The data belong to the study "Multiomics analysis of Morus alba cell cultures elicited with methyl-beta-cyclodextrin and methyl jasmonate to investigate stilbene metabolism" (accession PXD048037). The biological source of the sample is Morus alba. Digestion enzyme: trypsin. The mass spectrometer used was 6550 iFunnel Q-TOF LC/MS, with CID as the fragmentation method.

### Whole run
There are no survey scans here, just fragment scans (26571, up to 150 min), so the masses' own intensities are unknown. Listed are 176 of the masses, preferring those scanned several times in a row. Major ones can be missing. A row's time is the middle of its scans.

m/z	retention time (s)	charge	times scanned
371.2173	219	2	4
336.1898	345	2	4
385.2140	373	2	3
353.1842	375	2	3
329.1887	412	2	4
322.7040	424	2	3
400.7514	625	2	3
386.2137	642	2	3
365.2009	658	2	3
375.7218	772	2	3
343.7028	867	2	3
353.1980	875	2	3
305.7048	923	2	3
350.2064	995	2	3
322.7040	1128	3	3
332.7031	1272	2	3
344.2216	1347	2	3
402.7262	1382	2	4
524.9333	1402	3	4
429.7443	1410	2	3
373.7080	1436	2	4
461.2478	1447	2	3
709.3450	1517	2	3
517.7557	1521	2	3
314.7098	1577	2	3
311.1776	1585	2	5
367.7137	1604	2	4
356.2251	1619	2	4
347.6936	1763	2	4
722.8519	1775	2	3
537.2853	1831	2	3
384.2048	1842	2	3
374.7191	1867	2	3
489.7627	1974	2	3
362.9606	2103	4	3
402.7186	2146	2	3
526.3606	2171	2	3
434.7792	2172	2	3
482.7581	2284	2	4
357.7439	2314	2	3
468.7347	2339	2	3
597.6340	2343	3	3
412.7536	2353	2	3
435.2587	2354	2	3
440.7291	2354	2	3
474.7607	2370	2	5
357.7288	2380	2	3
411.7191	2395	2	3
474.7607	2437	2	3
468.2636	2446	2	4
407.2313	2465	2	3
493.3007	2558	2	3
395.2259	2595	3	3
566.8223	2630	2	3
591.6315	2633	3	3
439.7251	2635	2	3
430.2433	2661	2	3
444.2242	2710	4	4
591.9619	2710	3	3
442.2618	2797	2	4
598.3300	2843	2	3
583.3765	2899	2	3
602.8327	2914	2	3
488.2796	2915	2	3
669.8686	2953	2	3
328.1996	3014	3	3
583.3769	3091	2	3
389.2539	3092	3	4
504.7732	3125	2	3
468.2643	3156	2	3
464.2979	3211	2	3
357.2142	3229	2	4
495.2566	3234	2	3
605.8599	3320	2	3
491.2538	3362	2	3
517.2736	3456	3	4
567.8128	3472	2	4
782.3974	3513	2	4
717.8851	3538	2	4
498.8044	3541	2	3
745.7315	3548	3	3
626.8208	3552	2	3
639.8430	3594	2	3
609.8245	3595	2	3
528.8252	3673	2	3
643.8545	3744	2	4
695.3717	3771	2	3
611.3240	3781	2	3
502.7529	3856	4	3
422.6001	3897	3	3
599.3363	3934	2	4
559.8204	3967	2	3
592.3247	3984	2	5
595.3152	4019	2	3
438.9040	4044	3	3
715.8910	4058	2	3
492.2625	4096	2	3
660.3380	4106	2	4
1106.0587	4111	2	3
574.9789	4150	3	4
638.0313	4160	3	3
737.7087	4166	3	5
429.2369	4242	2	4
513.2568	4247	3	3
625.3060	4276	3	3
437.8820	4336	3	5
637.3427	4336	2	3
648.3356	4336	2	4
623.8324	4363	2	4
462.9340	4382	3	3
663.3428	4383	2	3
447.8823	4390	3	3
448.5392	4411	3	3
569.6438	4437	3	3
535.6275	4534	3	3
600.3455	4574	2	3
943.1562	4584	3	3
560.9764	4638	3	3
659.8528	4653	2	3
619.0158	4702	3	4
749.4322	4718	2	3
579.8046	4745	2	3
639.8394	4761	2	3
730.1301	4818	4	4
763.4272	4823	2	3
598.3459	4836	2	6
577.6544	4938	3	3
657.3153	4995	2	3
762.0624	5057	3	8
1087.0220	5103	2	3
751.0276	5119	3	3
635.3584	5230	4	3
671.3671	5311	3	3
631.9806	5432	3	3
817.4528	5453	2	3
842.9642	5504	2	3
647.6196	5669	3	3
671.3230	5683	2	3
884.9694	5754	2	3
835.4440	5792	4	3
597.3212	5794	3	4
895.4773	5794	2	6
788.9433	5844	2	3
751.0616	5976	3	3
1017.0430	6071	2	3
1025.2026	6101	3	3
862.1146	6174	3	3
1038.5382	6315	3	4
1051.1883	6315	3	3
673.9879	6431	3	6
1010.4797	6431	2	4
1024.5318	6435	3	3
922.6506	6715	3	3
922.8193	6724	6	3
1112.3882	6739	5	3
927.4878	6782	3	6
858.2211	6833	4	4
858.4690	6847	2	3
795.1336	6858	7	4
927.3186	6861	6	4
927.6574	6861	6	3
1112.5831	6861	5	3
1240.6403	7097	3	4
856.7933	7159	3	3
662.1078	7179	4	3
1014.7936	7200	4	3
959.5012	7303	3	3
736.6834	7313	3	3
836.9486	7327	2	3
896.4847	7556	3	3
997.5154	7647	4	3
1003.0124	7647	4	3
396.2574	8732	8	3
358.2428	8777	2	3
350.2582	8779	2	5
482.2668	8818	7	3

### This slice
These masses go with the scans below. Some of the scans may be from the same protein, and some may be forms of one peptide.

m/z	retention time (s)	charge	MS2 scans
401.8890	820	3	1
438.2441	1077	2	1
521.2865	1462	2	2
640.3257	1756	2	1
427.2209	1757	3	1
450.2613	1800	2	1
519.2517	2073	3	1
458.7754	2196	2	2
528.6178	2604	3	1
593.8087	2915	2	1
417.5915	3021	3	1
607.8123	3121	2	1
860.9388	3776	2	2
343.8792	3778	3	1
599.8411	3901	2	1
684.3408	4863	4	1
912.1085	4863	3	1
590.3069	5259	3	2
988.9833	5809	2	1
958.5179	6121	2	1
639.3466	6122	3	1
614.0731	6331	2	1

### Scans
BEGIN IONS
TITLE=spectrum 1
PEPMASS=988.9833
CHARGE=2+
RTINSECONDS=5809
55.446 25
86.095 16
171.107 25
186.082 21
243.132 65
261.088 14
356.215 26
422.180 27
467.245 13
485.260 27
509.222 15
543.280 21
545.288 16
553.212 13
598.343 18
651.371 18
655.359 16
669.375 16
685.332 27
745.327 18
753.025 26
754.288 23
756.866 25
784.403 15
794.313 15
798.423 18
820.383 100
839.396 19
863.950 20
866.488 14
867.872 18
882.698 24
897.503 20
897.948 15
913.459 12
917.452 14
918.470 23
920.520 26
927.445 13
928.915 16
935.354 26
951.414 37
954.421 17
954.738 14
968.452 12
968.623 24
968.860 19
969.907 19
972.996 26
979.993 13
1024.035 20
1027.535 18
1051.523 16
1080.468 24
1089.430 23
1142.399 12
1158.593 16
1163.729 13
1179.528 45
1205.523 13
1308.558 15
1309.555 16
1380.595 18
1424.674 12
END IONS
Peak assignments:
86.095  L/I immonium
243.132  b2
356.215  b3
422.180  y3
467.245  b4-H2O
485.260  b4
553.212  y4
598.343  b5
651.371  b6-H2O
669.375  b6
798.423  b7
820.383  y7
897.503  b8
951.414  y8
1080.468  y9
1179.528  y10
1308.558  y11
1309.555  y11+i
Proposed sequence: LEIELAEVEMPGLMSC[+57.0215]R
Estimated confidence: 0.99

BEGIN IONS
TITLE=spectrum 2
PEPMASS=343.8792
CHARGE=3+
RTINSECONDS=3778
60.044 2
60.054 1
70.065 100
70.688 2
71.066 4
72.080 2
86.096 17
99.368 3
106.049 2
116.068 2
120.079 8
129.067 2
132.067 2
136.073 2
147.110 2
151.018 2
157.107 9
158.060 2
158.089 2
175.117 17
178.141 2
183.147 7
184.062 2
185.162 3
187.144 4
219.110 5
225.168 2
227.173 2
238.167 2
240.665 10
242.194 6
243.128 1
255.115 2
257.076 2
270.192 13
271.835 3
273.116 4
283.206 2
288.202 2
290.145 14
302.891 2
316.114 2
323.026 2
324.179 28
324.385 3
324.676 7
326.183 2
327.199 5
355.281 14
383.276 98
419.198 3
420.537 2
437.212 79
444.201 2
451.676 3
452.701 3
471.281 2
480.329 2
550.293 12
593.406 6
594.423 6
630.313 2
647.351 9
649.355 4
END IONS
Peak assignments:
70.065  P immonium
86.096  L/I immonium
120.079  F immonium
157.107  y1-H2O
158.089  y1-NH3
175.117  y1
219.110  y3^2
227.173  int. LI
240.665  b4^2
242.194  a2
270.192  b2
273.116  y2-NH3
288.202  b5-H2O^2
290.145  y2
324.179  y5^2
355.281  a3
383.276  b3
419.198  y3-H2O
437.212  y3
480.329  b4
550.293  y4
593.406  b5
630.313  y5-NH3
647.351  y5
Proposed sequence: RLIPLFDR
Estimated confidence: 0.99

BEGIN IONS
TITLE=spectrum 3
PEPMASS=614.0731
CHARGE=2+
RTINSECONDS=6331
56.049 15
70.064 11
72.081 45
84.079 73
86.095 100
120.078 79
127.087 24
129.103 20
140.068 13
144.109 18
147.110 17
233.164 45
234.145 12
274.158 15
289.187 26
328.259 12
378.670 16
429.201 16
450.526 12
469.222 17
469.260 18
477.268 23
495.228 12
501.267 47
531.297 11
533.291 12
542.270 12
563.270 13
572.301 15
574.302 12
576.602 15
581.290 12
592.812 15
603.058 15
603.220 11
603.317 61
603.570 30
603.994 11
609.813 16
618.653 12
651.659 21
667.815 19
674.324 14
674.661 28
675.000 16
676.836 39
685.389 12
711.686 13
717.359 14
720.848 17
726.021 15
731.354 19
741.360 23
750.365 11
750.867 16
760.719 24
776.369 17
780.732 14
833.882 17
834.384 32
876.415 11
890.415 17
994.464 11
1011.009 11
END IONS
Peak assignments: no assignments
Proposed sequence: no peptide assigned

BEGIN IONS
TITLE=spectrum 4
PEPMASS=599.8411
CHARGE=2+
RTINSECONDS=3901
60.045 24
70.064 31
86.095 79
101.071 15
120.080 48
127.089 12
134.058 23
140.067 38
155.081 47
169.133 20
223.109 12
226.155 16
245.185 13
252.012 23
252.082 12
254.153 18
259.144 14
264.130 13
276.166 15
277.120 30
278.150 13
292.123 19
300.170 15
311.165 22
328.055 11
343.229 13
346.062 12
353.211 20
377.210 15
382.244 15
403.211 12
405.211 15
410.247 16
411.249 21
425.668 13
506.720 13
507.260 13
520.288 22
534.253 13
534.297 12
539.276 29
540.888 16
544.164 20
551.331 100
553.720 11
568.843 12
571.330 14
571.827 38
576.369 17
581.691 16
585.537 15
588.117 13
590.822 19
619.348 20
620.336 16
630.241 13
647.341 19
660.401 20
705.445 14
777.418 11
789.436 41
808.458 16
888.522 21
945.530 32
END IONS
Peak assignments:
70.064  P immonium
86.095  L/I immonium
127.089  a2
155.081  b2
226.155  a3
254.153  b3
259.144  y2-NH3
276.166  y2
377.210  y3
382.244  a5
410.247  b5
539.276  b6
571.330  y11^2
660.401  y6
789.436  y7
888.522  y8
945.530  y9
Proposed sequence: GPVGVEGLLTTR
Estimated confidence: 0.99

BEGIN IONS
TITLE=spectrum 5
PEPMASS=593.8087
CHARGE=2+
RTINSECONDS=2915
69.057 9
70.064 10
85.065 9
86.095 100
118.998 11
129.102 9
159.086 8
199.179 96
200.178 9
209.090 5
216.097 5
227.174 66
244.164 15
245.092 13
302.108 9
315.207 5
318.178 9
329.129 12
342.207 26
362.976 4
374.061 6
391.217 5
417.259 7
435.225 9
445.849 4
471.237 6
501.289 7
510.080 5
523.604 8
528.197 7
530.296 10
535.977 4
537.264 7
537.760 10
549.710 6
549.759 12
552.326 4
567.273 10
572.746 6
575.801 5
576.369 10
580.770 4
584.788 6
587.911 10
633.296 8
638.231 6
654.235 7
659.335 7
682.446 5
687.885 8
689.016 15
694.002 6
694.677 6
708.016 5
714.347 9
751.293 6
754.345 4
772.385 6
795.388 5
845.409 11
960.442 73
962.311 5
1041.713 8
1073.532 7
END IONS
Peak assignments:
70.064  P immonium
86.095  L/I immonium
129.102  y1-H2O
199.179  a2
216.097  int. NT
227.174  b2
244.164  y2
315.207  y3
342.207  b3
530.296  y5
537.264  y9^2
659.335  y6
754.345  b6-NH3
845.409  y7
960.442  y8
1073.532  y9
Proposed sequence: IIDWENTAPK
Estimated confidence: 0.99

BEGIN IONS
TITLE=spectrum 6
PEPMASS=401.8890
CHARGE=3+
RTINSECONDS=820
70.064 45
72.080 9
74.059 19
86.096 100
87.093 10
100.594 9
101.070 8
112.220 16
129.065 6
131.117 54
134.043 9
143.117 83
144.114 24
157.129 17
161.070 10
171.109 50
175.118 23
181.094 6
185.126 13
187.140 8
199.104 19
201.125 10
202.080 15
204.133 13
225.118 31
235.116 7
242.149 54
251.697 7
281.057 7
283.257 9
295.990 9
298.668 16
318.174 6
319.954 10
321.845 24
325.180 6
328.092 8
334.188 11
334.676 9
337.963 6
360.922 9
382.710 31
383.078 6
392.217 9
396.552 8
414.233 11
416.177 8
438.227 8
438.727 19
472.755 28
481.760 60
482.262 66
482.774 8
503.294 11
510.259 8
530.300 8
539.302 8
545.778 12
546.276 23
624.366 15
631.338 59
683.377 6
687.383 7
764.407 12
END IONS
Peak assignments:
70.064  P immonium
72.080  V immonium
74.059  T immonium
86.096  L/I immonium
101.070  Q immonium
175.118  y1
242.149  b2
334.188  y5^2
382.710  y6^2
472.755  y8-H2O^2
481.760  y8^2
482.262  y8^2+i
530.300  y4
764.407  y6
Proposed sequence: LQPTPHQQVR
Estimated confidence: 0.90

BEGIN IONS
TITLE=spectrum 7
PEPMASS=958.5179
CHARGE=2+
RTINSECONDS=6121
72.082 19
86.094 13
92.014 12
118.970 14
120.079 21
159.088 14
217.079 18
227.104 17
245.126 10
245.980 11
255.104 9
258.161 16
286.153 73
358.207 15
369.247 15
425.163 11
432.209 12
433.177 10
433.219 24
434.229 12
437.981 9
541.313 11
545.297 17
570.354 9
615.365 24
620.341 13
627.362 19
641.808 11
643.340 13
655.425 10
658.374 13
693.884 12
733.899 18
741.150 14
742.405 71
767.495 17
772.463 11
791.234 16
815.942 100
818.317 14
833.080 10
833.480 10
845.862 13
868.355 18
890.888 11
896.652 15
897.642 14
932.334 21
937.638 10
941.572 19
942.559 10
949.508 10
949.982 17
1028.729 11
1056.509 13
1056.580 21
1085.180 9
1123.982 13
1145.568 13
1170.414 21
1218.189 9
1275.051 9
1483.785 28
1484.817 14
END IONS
Peak assignments:
72.082  V immonium
86.094  L/I immonium
120.079  F immonium
159.088  W immonium
245.126  int. FP
258.161  a2
286.153  b2
433.219  b3
545.297  y5
620.341  y12-H2O^2
658.374  y6
693.884  y13^2
733.899  y14-NH3^2
742.405  y14^2
815.942  y15^2
941.572  y9
949.508  p-H2O^2
949.982  p-NH3^2
1145.568  b10
1483.785  y14
1484.817  b13
Proposed sequence: WVFPETNTGIIILAEGR
Estimated confidence: 0.90

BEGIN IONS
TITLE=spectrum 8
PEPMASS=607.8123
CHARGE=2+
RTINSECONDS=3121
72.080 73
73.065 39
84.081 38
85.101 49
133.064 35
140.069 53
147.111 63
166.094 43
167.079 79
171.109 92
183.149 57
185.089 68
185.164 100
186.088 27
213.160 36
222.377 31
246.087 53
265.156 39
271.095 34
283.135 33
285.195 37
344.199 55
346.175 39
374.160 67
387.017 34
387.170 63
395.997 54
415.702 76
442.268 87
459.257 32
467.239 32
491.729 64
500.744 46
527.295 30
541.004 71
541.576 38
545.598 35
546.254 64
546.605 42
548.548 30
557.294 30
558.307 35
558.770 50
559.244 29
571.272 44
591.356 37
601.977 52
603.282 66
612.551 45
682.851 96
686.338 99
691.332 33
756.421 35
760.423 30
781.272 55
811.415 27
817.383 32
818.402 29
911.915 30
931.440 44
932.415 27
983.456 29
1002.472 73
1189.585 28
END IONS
Peak assignments:
72.080  V immonium
185.164  a2
213.160  b2
557.294  y5
686.338  y6
817.383  y7
931.440  y8
1002.472  y9
Proposed sequence: VLANMEDPIGR
Estimated confidence: 0.99

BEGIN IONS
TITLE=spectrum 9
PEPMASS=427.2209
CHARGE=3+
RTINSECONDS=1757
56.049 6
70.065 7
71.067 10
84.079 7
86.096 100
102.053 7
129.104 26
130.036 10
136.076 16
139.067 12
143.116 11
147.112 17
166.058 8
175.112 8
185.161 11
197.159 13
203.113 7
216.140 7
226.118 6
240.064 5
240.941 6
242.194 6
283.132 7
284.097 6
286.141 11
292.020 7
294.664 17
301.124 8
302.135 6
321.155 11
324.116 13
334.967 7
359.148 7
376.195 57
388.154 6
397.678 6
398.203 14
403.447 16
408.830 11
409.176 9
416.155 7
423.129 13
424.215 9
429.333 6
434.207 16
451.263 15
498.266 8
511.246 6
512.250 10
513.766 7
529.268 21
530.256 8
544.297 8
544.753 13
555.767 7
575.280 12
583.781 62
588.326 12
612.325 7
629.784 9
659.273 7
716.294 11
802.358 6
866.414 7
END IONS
Peak assignments:
86.096  L/I immonium
136.076  Y immonium
143.116  a2
286.141  b3
294.664  y4^2
321.155  y2-NH3
376.195  y5^2
416.155  int. DYH
451.263  y3
511.246  b5-H2O
529.268  b5
544.753  b9-NH3^2
575.280  y9-NH3^2
583.781  y9^2
588.326  y4
866.414  y6
Proposed sequence: LGDKDYHLYR
Estimated confidence: 0.99

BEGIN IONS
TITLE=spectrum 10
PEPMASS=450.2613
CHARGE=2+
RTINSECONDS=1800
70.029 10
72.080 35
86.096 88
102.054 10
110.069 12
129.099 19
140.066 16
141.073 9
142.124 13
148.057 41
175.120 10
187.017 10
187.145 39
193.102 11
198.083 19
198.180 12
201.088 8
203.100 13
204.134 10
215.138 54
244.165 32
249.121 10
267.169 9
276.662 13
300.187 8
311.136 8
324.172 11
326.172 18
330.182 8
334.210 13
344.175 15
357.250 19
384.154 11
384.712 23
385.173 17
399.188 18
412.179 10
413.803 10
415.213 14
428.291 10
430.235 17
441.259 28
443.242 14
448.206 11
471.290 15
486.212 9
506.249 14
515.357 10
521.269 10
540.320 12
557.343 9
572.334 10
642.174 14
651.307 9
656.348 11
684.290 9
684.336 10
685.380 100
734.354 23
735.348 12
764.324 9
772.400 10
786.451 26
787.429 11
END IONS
Peak assignments:
86.096  L/I immonium
102.054  E immonium
187.145  a2
201.088  int. EA
215.138  b2
244.165  y2
326.172  b3-H2O
344.175  b3
357.250  y3
384.712  y8-H2O^2
415.213  b4
428.291  y4
441.259  p-H2O^2
685.380  y7
786.451  y8
Proposed sequence: LTEAGALPK
Estimated confidence: 0.98

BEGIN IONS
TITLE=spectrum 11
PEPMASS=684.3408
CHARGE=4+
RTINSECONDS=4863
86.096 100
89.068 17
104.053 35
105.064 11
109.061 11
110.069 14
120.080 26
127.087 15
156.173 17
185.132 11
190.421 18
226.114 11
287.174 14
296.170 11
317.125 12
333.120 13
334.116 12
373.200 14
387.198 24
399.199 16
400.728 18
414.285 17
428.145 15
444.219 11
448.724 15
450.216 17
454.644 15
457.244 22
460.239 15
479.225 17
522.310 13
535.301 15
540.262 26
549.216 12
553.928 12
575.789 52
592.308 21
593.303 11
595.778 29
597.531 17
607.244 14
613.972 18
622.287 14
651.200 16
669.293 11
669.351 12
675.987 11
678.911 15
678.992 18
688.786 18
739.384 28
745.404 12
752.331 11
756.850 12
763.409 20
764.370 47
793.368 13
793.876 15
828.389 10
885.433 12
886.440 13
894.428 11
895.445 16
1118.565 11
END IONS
Peak assignments:
86.096  L/I immonium
104.053  M immonium
110.069  H immonium
120.080  F immonium
317.125  int. MAN
333.120  int. C[+57.0215]TA
373.200  b8-H2O^2
450.216  b5
479.225  y4
540.262  b11^2
575.789  b12^2
592.308  y5
595.778  b13-NH3^2
739.384  y6
745.404  b8-H2O
763.409  b8
764.370  y14^2
828.389  y16^2
885.433  y17^2
886.440  y7
Proposed sequence: HTGPGILSMANAGPGTNGSQFFIC[+57.0215]TAK
Estimated confidence: 0.90

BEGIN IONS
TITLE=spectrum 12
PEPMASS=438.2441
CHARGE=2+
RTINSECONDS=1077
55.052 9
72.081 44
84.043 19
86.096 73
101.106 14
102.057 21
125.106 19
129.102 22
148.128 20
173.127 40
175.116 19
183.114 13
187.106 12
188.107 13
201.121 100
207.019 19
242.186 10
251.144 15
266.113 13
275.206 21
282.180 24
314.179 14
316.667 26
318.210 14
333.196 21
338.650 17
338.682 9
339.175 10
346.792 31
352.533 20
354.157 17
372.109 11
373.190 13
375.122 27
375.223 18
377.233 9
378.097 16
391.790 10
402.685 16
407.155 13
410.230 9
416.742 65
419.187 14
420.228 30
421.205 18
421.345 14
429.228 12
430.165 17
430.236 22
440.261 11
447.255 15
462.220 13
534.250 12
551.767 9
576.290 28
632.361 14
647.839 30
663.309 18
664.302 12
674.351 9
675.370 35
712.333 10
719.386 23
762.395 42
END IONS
Peak assignments:
72.081  V immonium
84.043  E-H2O immonium
86.096  L/I immonium
101.106  K immonium
129.102  y1-H2O
173.127  a2
183.114  b2-H2O
201.121  b2
282.180  b3-H2O
318.210  y2
373.190  y6-NH3^2
429.228  b4
430.236  y3-NH3
447.255  y3
576.290  y4
675.370  y5
712.333  b6-NH3
762.395  y6
Proposed sequence: LSVEEK[+43.0058]K
Estimated confidence: 0.75
Next best: LSVEEKK[+43.0058] (0.15)
The fragments leave the site open.

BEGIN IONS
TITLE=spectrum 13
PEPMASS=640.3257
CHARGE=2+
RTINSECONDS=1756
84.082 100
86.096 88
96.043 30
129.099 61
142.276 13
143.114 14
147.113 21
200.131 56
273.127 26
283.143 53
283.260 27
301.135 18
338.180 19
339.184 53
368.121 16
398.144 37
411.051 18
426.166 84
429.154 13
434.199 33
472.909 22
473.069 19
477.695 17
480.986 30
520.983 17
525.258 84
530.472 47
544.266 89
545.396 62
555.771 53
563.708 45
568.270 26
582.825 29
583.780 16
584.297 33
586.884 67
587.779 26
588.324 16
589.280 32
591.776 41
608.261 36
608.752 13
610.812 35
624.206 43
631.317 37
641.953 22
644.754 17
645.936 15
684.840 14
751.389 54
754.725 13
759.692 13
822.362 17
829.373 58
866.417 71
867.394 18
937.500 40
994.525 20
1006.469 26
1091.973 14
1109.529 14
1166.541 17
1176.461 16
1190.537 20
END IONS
The same neutral mass as scan 9, in a different charge state and at about the same time. Recurring here: that scan's y4, y6 and y9^2.
Peak assignments:
84.082  K-NH3 immonium
86.096  L/I immonium
143.114  a2
338.180  y2
544.266  b9-H2O^2
583.780  y9^2
588.324  y4
631.317  p-H2O^2
751.389  y5
829.373  b7
866.417  y6
994.525  y7
1109.529  y8
1166.541  y9
Proposed sequence: LGDKDYHLYR
Estimated confidence: 0.99

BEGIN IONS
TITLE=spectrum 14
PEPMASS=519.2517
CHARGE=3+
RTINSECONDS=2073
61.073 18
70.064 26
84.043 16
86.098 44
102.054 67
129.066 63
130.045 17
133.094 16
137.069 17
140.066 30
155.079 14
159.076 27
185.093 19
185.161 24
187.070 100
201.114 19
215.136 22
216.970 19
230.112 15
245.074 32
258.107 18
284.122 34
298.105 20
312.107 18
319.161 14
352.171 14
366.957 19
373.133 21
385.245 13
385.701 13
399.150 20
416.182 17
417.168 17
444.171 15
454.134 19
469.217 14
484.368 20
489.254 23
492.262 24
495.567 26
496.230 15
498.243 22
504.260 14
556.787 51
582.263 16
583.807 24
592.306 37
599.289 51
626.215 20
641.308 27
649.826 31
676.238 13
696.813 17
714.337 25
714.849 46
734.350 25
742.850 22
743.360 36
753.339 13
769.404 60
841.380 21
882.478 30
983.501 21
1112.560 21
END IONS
Peak assignments:
84.043  E-H2O immonium
86.098  L/I immonium
102.054  E immonium
129.066  b2
230.112  a3
258.107  b3
373.133  b4
385.245  int. TLGL
444.171  b5
492.262  y9^2
495.567  y14^3
498.243  y4
556.787  y10^2
582.263  y5-NH3
592.306  y11^2
599.289  y5
641.308  y12-NH3^2
649.826  y12^2
714.337  y13^2
734.350  y14-NH3^2
742.850  y14^2
769.404  y7
882.478  y8
1112.560  y10
Proposed sequence: AGEDAETLGLTGHER
Estimated confidence: 0.99

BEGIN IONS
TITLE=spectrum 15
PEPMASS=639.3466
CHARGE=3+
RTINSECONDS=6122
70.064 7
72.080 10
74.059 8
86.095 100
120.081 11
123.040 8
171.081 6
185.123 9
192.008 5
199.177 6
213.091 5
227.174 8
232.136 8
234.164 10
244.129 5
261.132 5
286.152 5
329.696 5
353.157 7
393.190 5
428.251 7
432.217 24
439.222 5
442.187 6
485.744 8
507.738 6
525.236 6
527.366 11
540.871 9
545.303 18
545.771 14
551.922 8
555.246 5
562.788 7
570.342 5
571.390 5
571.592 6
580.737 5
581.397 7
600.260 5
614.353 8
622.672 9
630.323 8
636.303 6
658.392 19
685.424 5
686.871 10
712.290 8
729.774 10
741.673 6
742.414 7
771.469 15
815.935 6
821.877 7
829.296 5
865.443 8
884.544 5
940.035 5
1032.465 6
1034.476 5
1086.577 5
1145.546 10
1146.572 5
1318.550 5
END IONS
Same neutral mass as scan 7, at another charge and at about the same time. Recurring here: that scan's b2, b10, y5, y14^2 and y15^2.
Peak assignments:
70.064  P immonium
72.080  V immonium
74.059  T immonium
86.095  L/I immonium
120.081  F immonium
199.177  int. II-CO
227.174  int. II
232.136  y2
286.152  b2
329.696  y6^2
432.217  y4
442.187  int. PETN
545.303  y5
600.260  int. PETNTG
658.392  y6
742.414  y14^2
771.469  y7
815.935  y15^2
884.544  y8
1032.465  b9
1145.546  b10
Proposed sequence: WVFPETNTGIIILAEGR
Estimated confidence: 0.99

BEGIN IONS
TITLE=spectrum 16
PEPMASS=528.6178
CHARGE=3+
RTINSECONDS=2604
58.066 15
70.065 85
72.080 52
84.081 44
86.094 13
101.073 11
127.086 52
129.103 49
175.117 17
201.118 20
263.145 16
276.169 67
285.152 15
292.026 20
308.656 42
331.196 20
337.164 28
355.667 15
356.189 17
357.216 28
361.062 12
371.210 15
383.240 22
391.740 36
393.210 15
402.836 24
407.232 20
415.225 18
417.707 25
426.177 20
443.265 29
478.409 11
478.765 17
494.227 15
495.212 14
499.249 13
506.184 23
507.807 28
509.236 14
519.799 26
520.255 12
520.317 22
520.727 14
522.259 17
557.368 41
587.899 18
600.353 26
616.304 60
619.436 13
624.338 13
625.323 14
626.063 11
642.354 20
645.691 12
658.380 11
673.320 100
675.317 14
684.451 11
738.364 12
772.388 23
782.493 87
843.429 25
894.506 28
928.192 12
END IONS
Peak assignments:
70.065  P immonium
72.080  V immonium
84.081  K-NH3 immonium
86.094  L/I immonium
129.103  a1
175.117  y1
263.145  b5-H2O^2
308.656  y6^2
337.164  y7^2
371.210  b7^2
616.304  y6
624.338  b6-H2O
625.323  b6-NH3
642.354  b6
673.320  y7
772.388  y8
843.429  y9
894.506  b9-NH3
Proposed sequence: [+43.0058]-LNSGKVVAVGPGATDR
Estimated confidence: 0.20
Next best: LNSGK[+43.0058]VVAVGPGATDR (0.15)
The fragments leave the site open.

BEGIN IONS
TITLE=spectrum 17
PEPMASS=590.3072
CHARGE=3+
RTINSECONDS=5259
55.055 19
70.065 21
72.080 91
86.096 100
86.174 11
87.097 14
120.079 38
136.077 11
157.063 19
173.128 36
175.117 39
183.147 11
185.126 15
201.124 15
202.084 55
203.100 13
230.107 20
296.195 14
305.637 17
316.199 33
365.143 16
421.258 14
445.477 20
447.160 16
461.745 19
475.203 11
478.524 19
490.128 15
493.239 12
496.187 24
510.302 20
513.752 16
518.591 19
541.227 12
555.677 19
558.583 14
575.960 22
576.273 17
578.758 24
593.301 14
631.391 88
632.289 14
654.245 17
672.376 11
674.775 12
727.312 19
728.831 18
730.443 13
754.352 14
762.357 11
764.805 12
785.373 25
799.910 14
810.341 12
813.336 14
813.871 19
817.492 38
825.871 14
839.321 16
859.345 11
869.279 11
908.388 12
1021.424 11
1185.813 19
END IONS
Peak assignments:
70.065  P immonium
72.080  V immonium
86.096  L/I immonium
120.079  F immonium
136.077  Y immonium
173.128  int. IS-CO
175.117  y1
201.124  int. IS
202.084  b2
316.199  y5^2
365.143  b3
421.258  y3
496.187  b4
631.391  y5
654.245  b6
817.492  y7
839.321  b8
1021.424  b10-H2O
Proposed sequence: SNYMSAGQISVPIVFR
Estimated confidence: 0.99

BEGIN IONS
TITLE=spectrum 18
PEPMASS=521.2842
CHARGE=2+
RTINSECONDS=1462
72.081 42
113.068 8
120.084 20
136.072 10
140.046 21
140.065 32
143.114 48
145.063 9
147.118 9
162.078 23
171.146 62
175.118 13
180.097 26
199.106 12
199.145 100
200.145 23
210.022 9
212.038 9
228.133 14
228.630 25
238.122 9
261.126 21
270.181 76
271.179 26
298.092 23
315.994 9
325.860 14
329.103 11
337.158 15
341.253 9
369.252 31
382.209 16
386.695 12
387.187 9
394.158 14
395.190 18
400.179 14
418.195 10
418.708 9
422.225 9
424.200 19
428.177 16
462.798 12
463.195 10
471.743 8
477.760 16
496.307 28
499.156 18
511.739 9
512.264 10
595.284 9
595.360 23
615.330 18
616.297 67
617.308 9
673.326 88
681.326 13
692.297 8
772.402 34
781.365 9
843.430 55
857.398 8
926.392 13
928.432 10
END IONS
Peak assignments:
72.081  V immonium
171.146  a2
175.118  y1
199.145  b2
228.133  int. AVG
270.181  b3
341.253  a4
369.252  b4
386.695  y8^2
422.225  y9^2
616.297  y6
673.326  y7
772.402  y8
843.430  y9
Proposed sequence: VVAVGPGATDR
Estimated confidence: 0.90

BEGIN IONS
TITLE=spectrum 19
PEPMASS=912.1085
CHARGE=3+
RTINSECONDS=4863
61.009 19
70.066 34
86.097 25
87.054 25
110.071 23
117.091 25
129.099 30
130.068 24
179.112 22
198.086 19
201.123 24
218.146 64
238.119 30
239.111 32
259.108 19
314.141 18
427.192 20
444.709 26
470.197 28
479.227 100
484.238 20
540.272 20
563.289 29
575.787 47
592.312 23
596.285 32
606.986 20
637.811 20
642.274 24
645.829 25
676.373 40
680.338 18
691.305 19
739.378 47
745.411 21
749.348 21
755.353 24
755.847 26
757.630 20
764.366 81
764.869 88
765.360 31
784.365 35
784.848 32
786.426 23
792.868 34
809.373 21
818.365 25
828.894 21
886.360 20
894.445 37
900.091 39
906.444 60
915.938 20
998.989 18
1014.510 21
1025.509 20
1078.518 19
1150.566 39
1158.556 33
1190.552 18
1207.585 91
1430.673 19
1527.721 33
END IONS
The same neutral mass as scan 11, at another charge and at about the same time. Recurring here: scan 11's b11^2, b12^2, y4, y5, y6 and y14^2.
Peak assignments:
70.066  P immonium
86.097  L/I immonium
87.054  N immonium
110.071  H immonium
201.123  y2-NH3
218.146  y2
239.111  b2
427.192  int. PGTNG
479.227  y4
540.272  b11^2
563.289  b6
575.787  b12^2
592.312  y5
676.373  b7
739.378  y6
755.353  y14-H2O^2
755.847  y14-NH3^2
764.366  y14^2
764.869  y14^2+i
784.365  y15-NH3^2
792.868  y15^2
894.445  b9
906.444  p-NH3^3
915.938  b20-H2O^2
1014.510  y8
1150.566  b12
1158.556  y10
1190.552  b13-NH3
1207.585  b13
1430.673  y13
1527.721  y14
Proposed sequence: HTGPGILSMANAGPGTNGSQFFIC[+57.0215]TAK
Estimated confidence: 0.99

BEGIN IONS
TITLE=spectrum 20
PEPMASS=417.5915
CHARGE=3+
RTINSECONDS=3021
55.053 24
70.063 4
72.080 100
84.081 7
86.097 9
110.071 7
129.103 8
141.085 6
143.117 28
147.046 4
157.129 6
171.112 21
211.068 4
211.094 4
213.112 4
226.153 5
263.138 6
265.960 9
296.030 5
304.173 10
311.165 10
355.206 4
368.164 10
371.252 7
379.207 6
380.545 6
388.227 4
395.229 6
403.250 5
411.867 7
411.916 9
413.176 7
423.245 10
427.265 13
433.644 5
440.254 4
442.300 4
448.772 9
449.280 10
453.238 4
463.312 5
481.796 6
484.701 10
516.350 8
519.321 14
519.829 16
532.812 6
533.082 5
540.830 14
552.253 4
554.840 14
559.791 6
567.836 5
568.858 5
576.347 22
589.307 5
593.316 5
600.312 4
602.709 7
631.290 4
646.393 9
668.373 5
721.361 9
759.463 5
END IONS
Peak assignments:
72.080  V immonium
84.081  K-NH3 immonium
86.097  L/I immonium
110.071  H immonium
143.117  a2
171.112  b2
411.916  p-NH3^3
440.254  y8-NH3^2
442.300  int. LSKL
448.772  y8^2
540.830  y10^2
567.836  y11-NH3^2
576.347  y11^2
646.393  y6
759.463  y7
Proposed sequence: VAALHLSKLGAK[+43.0058]
Estimated confidence: 0.30
Next best: VAALHLSK[+43.0058]LGAK (0.05)
The fragments leave the site open.

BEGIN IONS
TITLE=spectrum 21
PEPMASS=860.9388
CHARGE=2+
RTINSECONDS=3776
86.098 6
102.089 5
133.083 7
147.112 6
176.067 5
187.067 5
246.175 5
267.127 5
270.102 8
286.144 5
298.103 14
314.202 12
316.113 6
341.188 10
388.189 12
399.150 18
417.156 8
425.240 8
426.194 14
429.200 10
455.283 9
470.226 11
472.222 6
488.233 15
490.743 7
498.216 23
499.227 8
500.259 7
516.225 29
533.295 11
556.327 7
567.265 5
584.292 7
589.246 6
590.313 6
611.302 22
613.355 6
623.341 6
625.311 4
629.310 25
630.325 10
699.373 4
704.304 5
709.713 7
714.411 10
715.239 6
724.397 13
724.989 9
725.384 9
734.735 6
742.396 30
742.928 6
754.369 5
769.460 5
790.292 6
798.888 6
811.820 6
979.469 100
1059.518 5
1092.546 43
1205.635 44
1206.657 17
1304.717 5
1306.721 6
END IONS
Peak assignments:
86.098  L/I immonium
147.112  y1
298.103  b3-H2O
316.113  b3
399.150  b4-H2O
417.156  b4
488.233  a5
498.216  b5-H2O
516.225  b5
533.295  y5
590.313  y6
611.302  b6-H2O
629.310  b6
724.397  b7-H2O
742.396  b7
979.469  y9
1092.546  y10
1205.635  y11
1304.717  y12
Proposed sequence: EGETVLLPEYGGTEVK
Estimated confidence: 0.99

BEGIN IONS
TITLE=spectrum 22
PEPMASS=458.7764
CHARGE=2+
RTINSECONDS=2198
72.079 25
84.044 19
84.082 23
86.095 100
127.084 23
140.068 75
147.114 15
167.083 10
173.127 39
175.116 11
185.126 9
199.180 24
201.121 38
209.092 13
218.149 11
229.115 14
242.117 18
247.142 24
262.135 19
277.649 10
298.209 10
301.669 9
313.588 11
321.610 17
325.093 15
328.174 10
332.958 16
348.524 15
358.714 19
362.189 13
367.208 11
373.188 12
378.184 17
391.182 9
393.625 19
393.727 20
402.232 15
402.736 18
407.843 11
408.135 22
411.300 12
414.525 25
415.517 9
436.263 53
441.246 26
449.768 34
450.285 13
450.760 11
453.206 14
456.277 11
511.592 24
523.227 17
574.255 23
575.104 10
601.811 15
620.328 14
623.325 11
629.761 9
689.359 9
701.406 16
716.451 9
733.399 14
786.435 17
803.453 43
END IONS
Peak assignments:
86.095  L/I immonium
147.114  y1
173.127  a2
201.121  b2
262.135  y2
358.714  y6^2
402.232  y7^2
449.768  p-H2O^2
786.435  y7-NH3
803.453  y7
Proposed sequence: ISK[+43.0058]GLLDK
Estimated confidence: 0.80

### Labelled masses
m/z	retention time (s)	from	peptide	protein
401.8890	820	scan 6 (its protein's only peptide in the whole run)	LQPTPHQQVR	Endosulphine (W9SPI8) (rests on one peptide)
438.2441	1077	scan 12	LSVEEK[+43.0058]K (site uncertain)	Ran-binding protein 1-b-like protein (W9RUR3)
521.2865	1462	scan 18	VVAVGPGATDR	Protein groES (W9R2W1)
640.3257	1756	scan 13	LGDKDYHLYR	Protein groES (W9R2W1)
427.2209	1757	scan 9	LGDKDYHLYR	Protein groES (W9R2W1)
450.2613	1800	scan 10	LTEAGALPK	Glutaredoxin (X2C0H0)
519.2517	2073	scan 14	AGEDAETLGLTGHER	Aconitate hydratase (W9RLC6)
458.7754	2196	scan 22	ISK[+43.0058]GLLDK (uncertain)	Pyruvate dehydrogenase E1 component subunit beta (W9QLC8), if the peptide is right
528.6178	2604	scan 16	[+43.0058]-LNSGKVVAVGPGATDR (only a guess)	Protein groES (W9R2W1), if the peptide is right
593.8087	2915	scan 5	IIDWENTAPK	Aconitate hydratase (W9RLC6)
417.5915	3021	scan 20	VAALHLSKLGAK[+43.0058] (only a guess)	Adenosylhomocysteinase (W9R5W4), if the peptide is right
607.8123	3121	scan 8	VLANMEDPIGR	a variant or close relative of Delta-1-pyrroline-5-carboxylate synthase (W9RZG1)
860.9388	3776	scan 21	EGETVLLPEYGGTEVK	Protein groES (W9R2W1)
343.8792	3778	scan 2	RLIPLFDR	Protein groES (W9R2W1)
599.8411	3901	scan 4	GPVGVEGLLTTR	Delta-1-pyrroline-5-carboxylate synthase (W9RZG1)
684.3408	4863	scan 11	HTGPGILSMANAGPGTNGSQFFIC[+57.0215]TAK	Peptidyl-prolyl cis-trans isomerase (W9QSX5)
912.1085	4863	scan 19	HTGPGILSMANAGPGTNGSQFFIC[+57.0215]TAK	Peptidyl-prolyl cis-trans isomerase (W9QSX5)
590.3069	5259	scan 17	SNYMSAGQISVPIVFR	Pyruvate dehydrogenase E1 component subunit beta (W9QLC8)
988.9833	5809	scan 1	LEIELAEVEMPGLMSC[+57.0215]R	Adenosylhomocysteinase (W9R5W4)
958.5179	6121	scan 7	WVFPETNTGIIILAEGR	Adenosylhomocysteinase (W9R5W4)
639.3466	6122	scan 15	WVFPETNTGIIILAEGR	Adenosylhomocysteinase (W9R5W4)
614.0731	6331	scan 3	unassigned	-

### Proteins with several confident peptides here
- Scans 1, 7 and 15: 2 peptides of Adenosylhomocysteinase (L484_026840, W9R5W4, Morus notabilis). These scans cover residues 27-43 and 378-394 of its 485 residues. Scan 20 may belong here too.
- Scans 2, 9, 13, 18 and 21: 4 peptides of Protein groES (L484_013551, W9R2W1, Morus notabilis). These scans cover residues 4-11, 41-51 and 62-87 of its 97 residues. Scan 16 may belong here too.
- Scans 4 and 8: 2 peptides of Delta-1-pyrroline-5-carboxylate synthase (L484_010401, W9RZG1, Morus notabilis) or of its close relatives.
- Scans 5 and 14: 2 peptides of Aconitate hydratase (L484_001993, W9RLC6, Morus notabilis). These scans cover residues 129-138 and 865-879 of its 938 residues.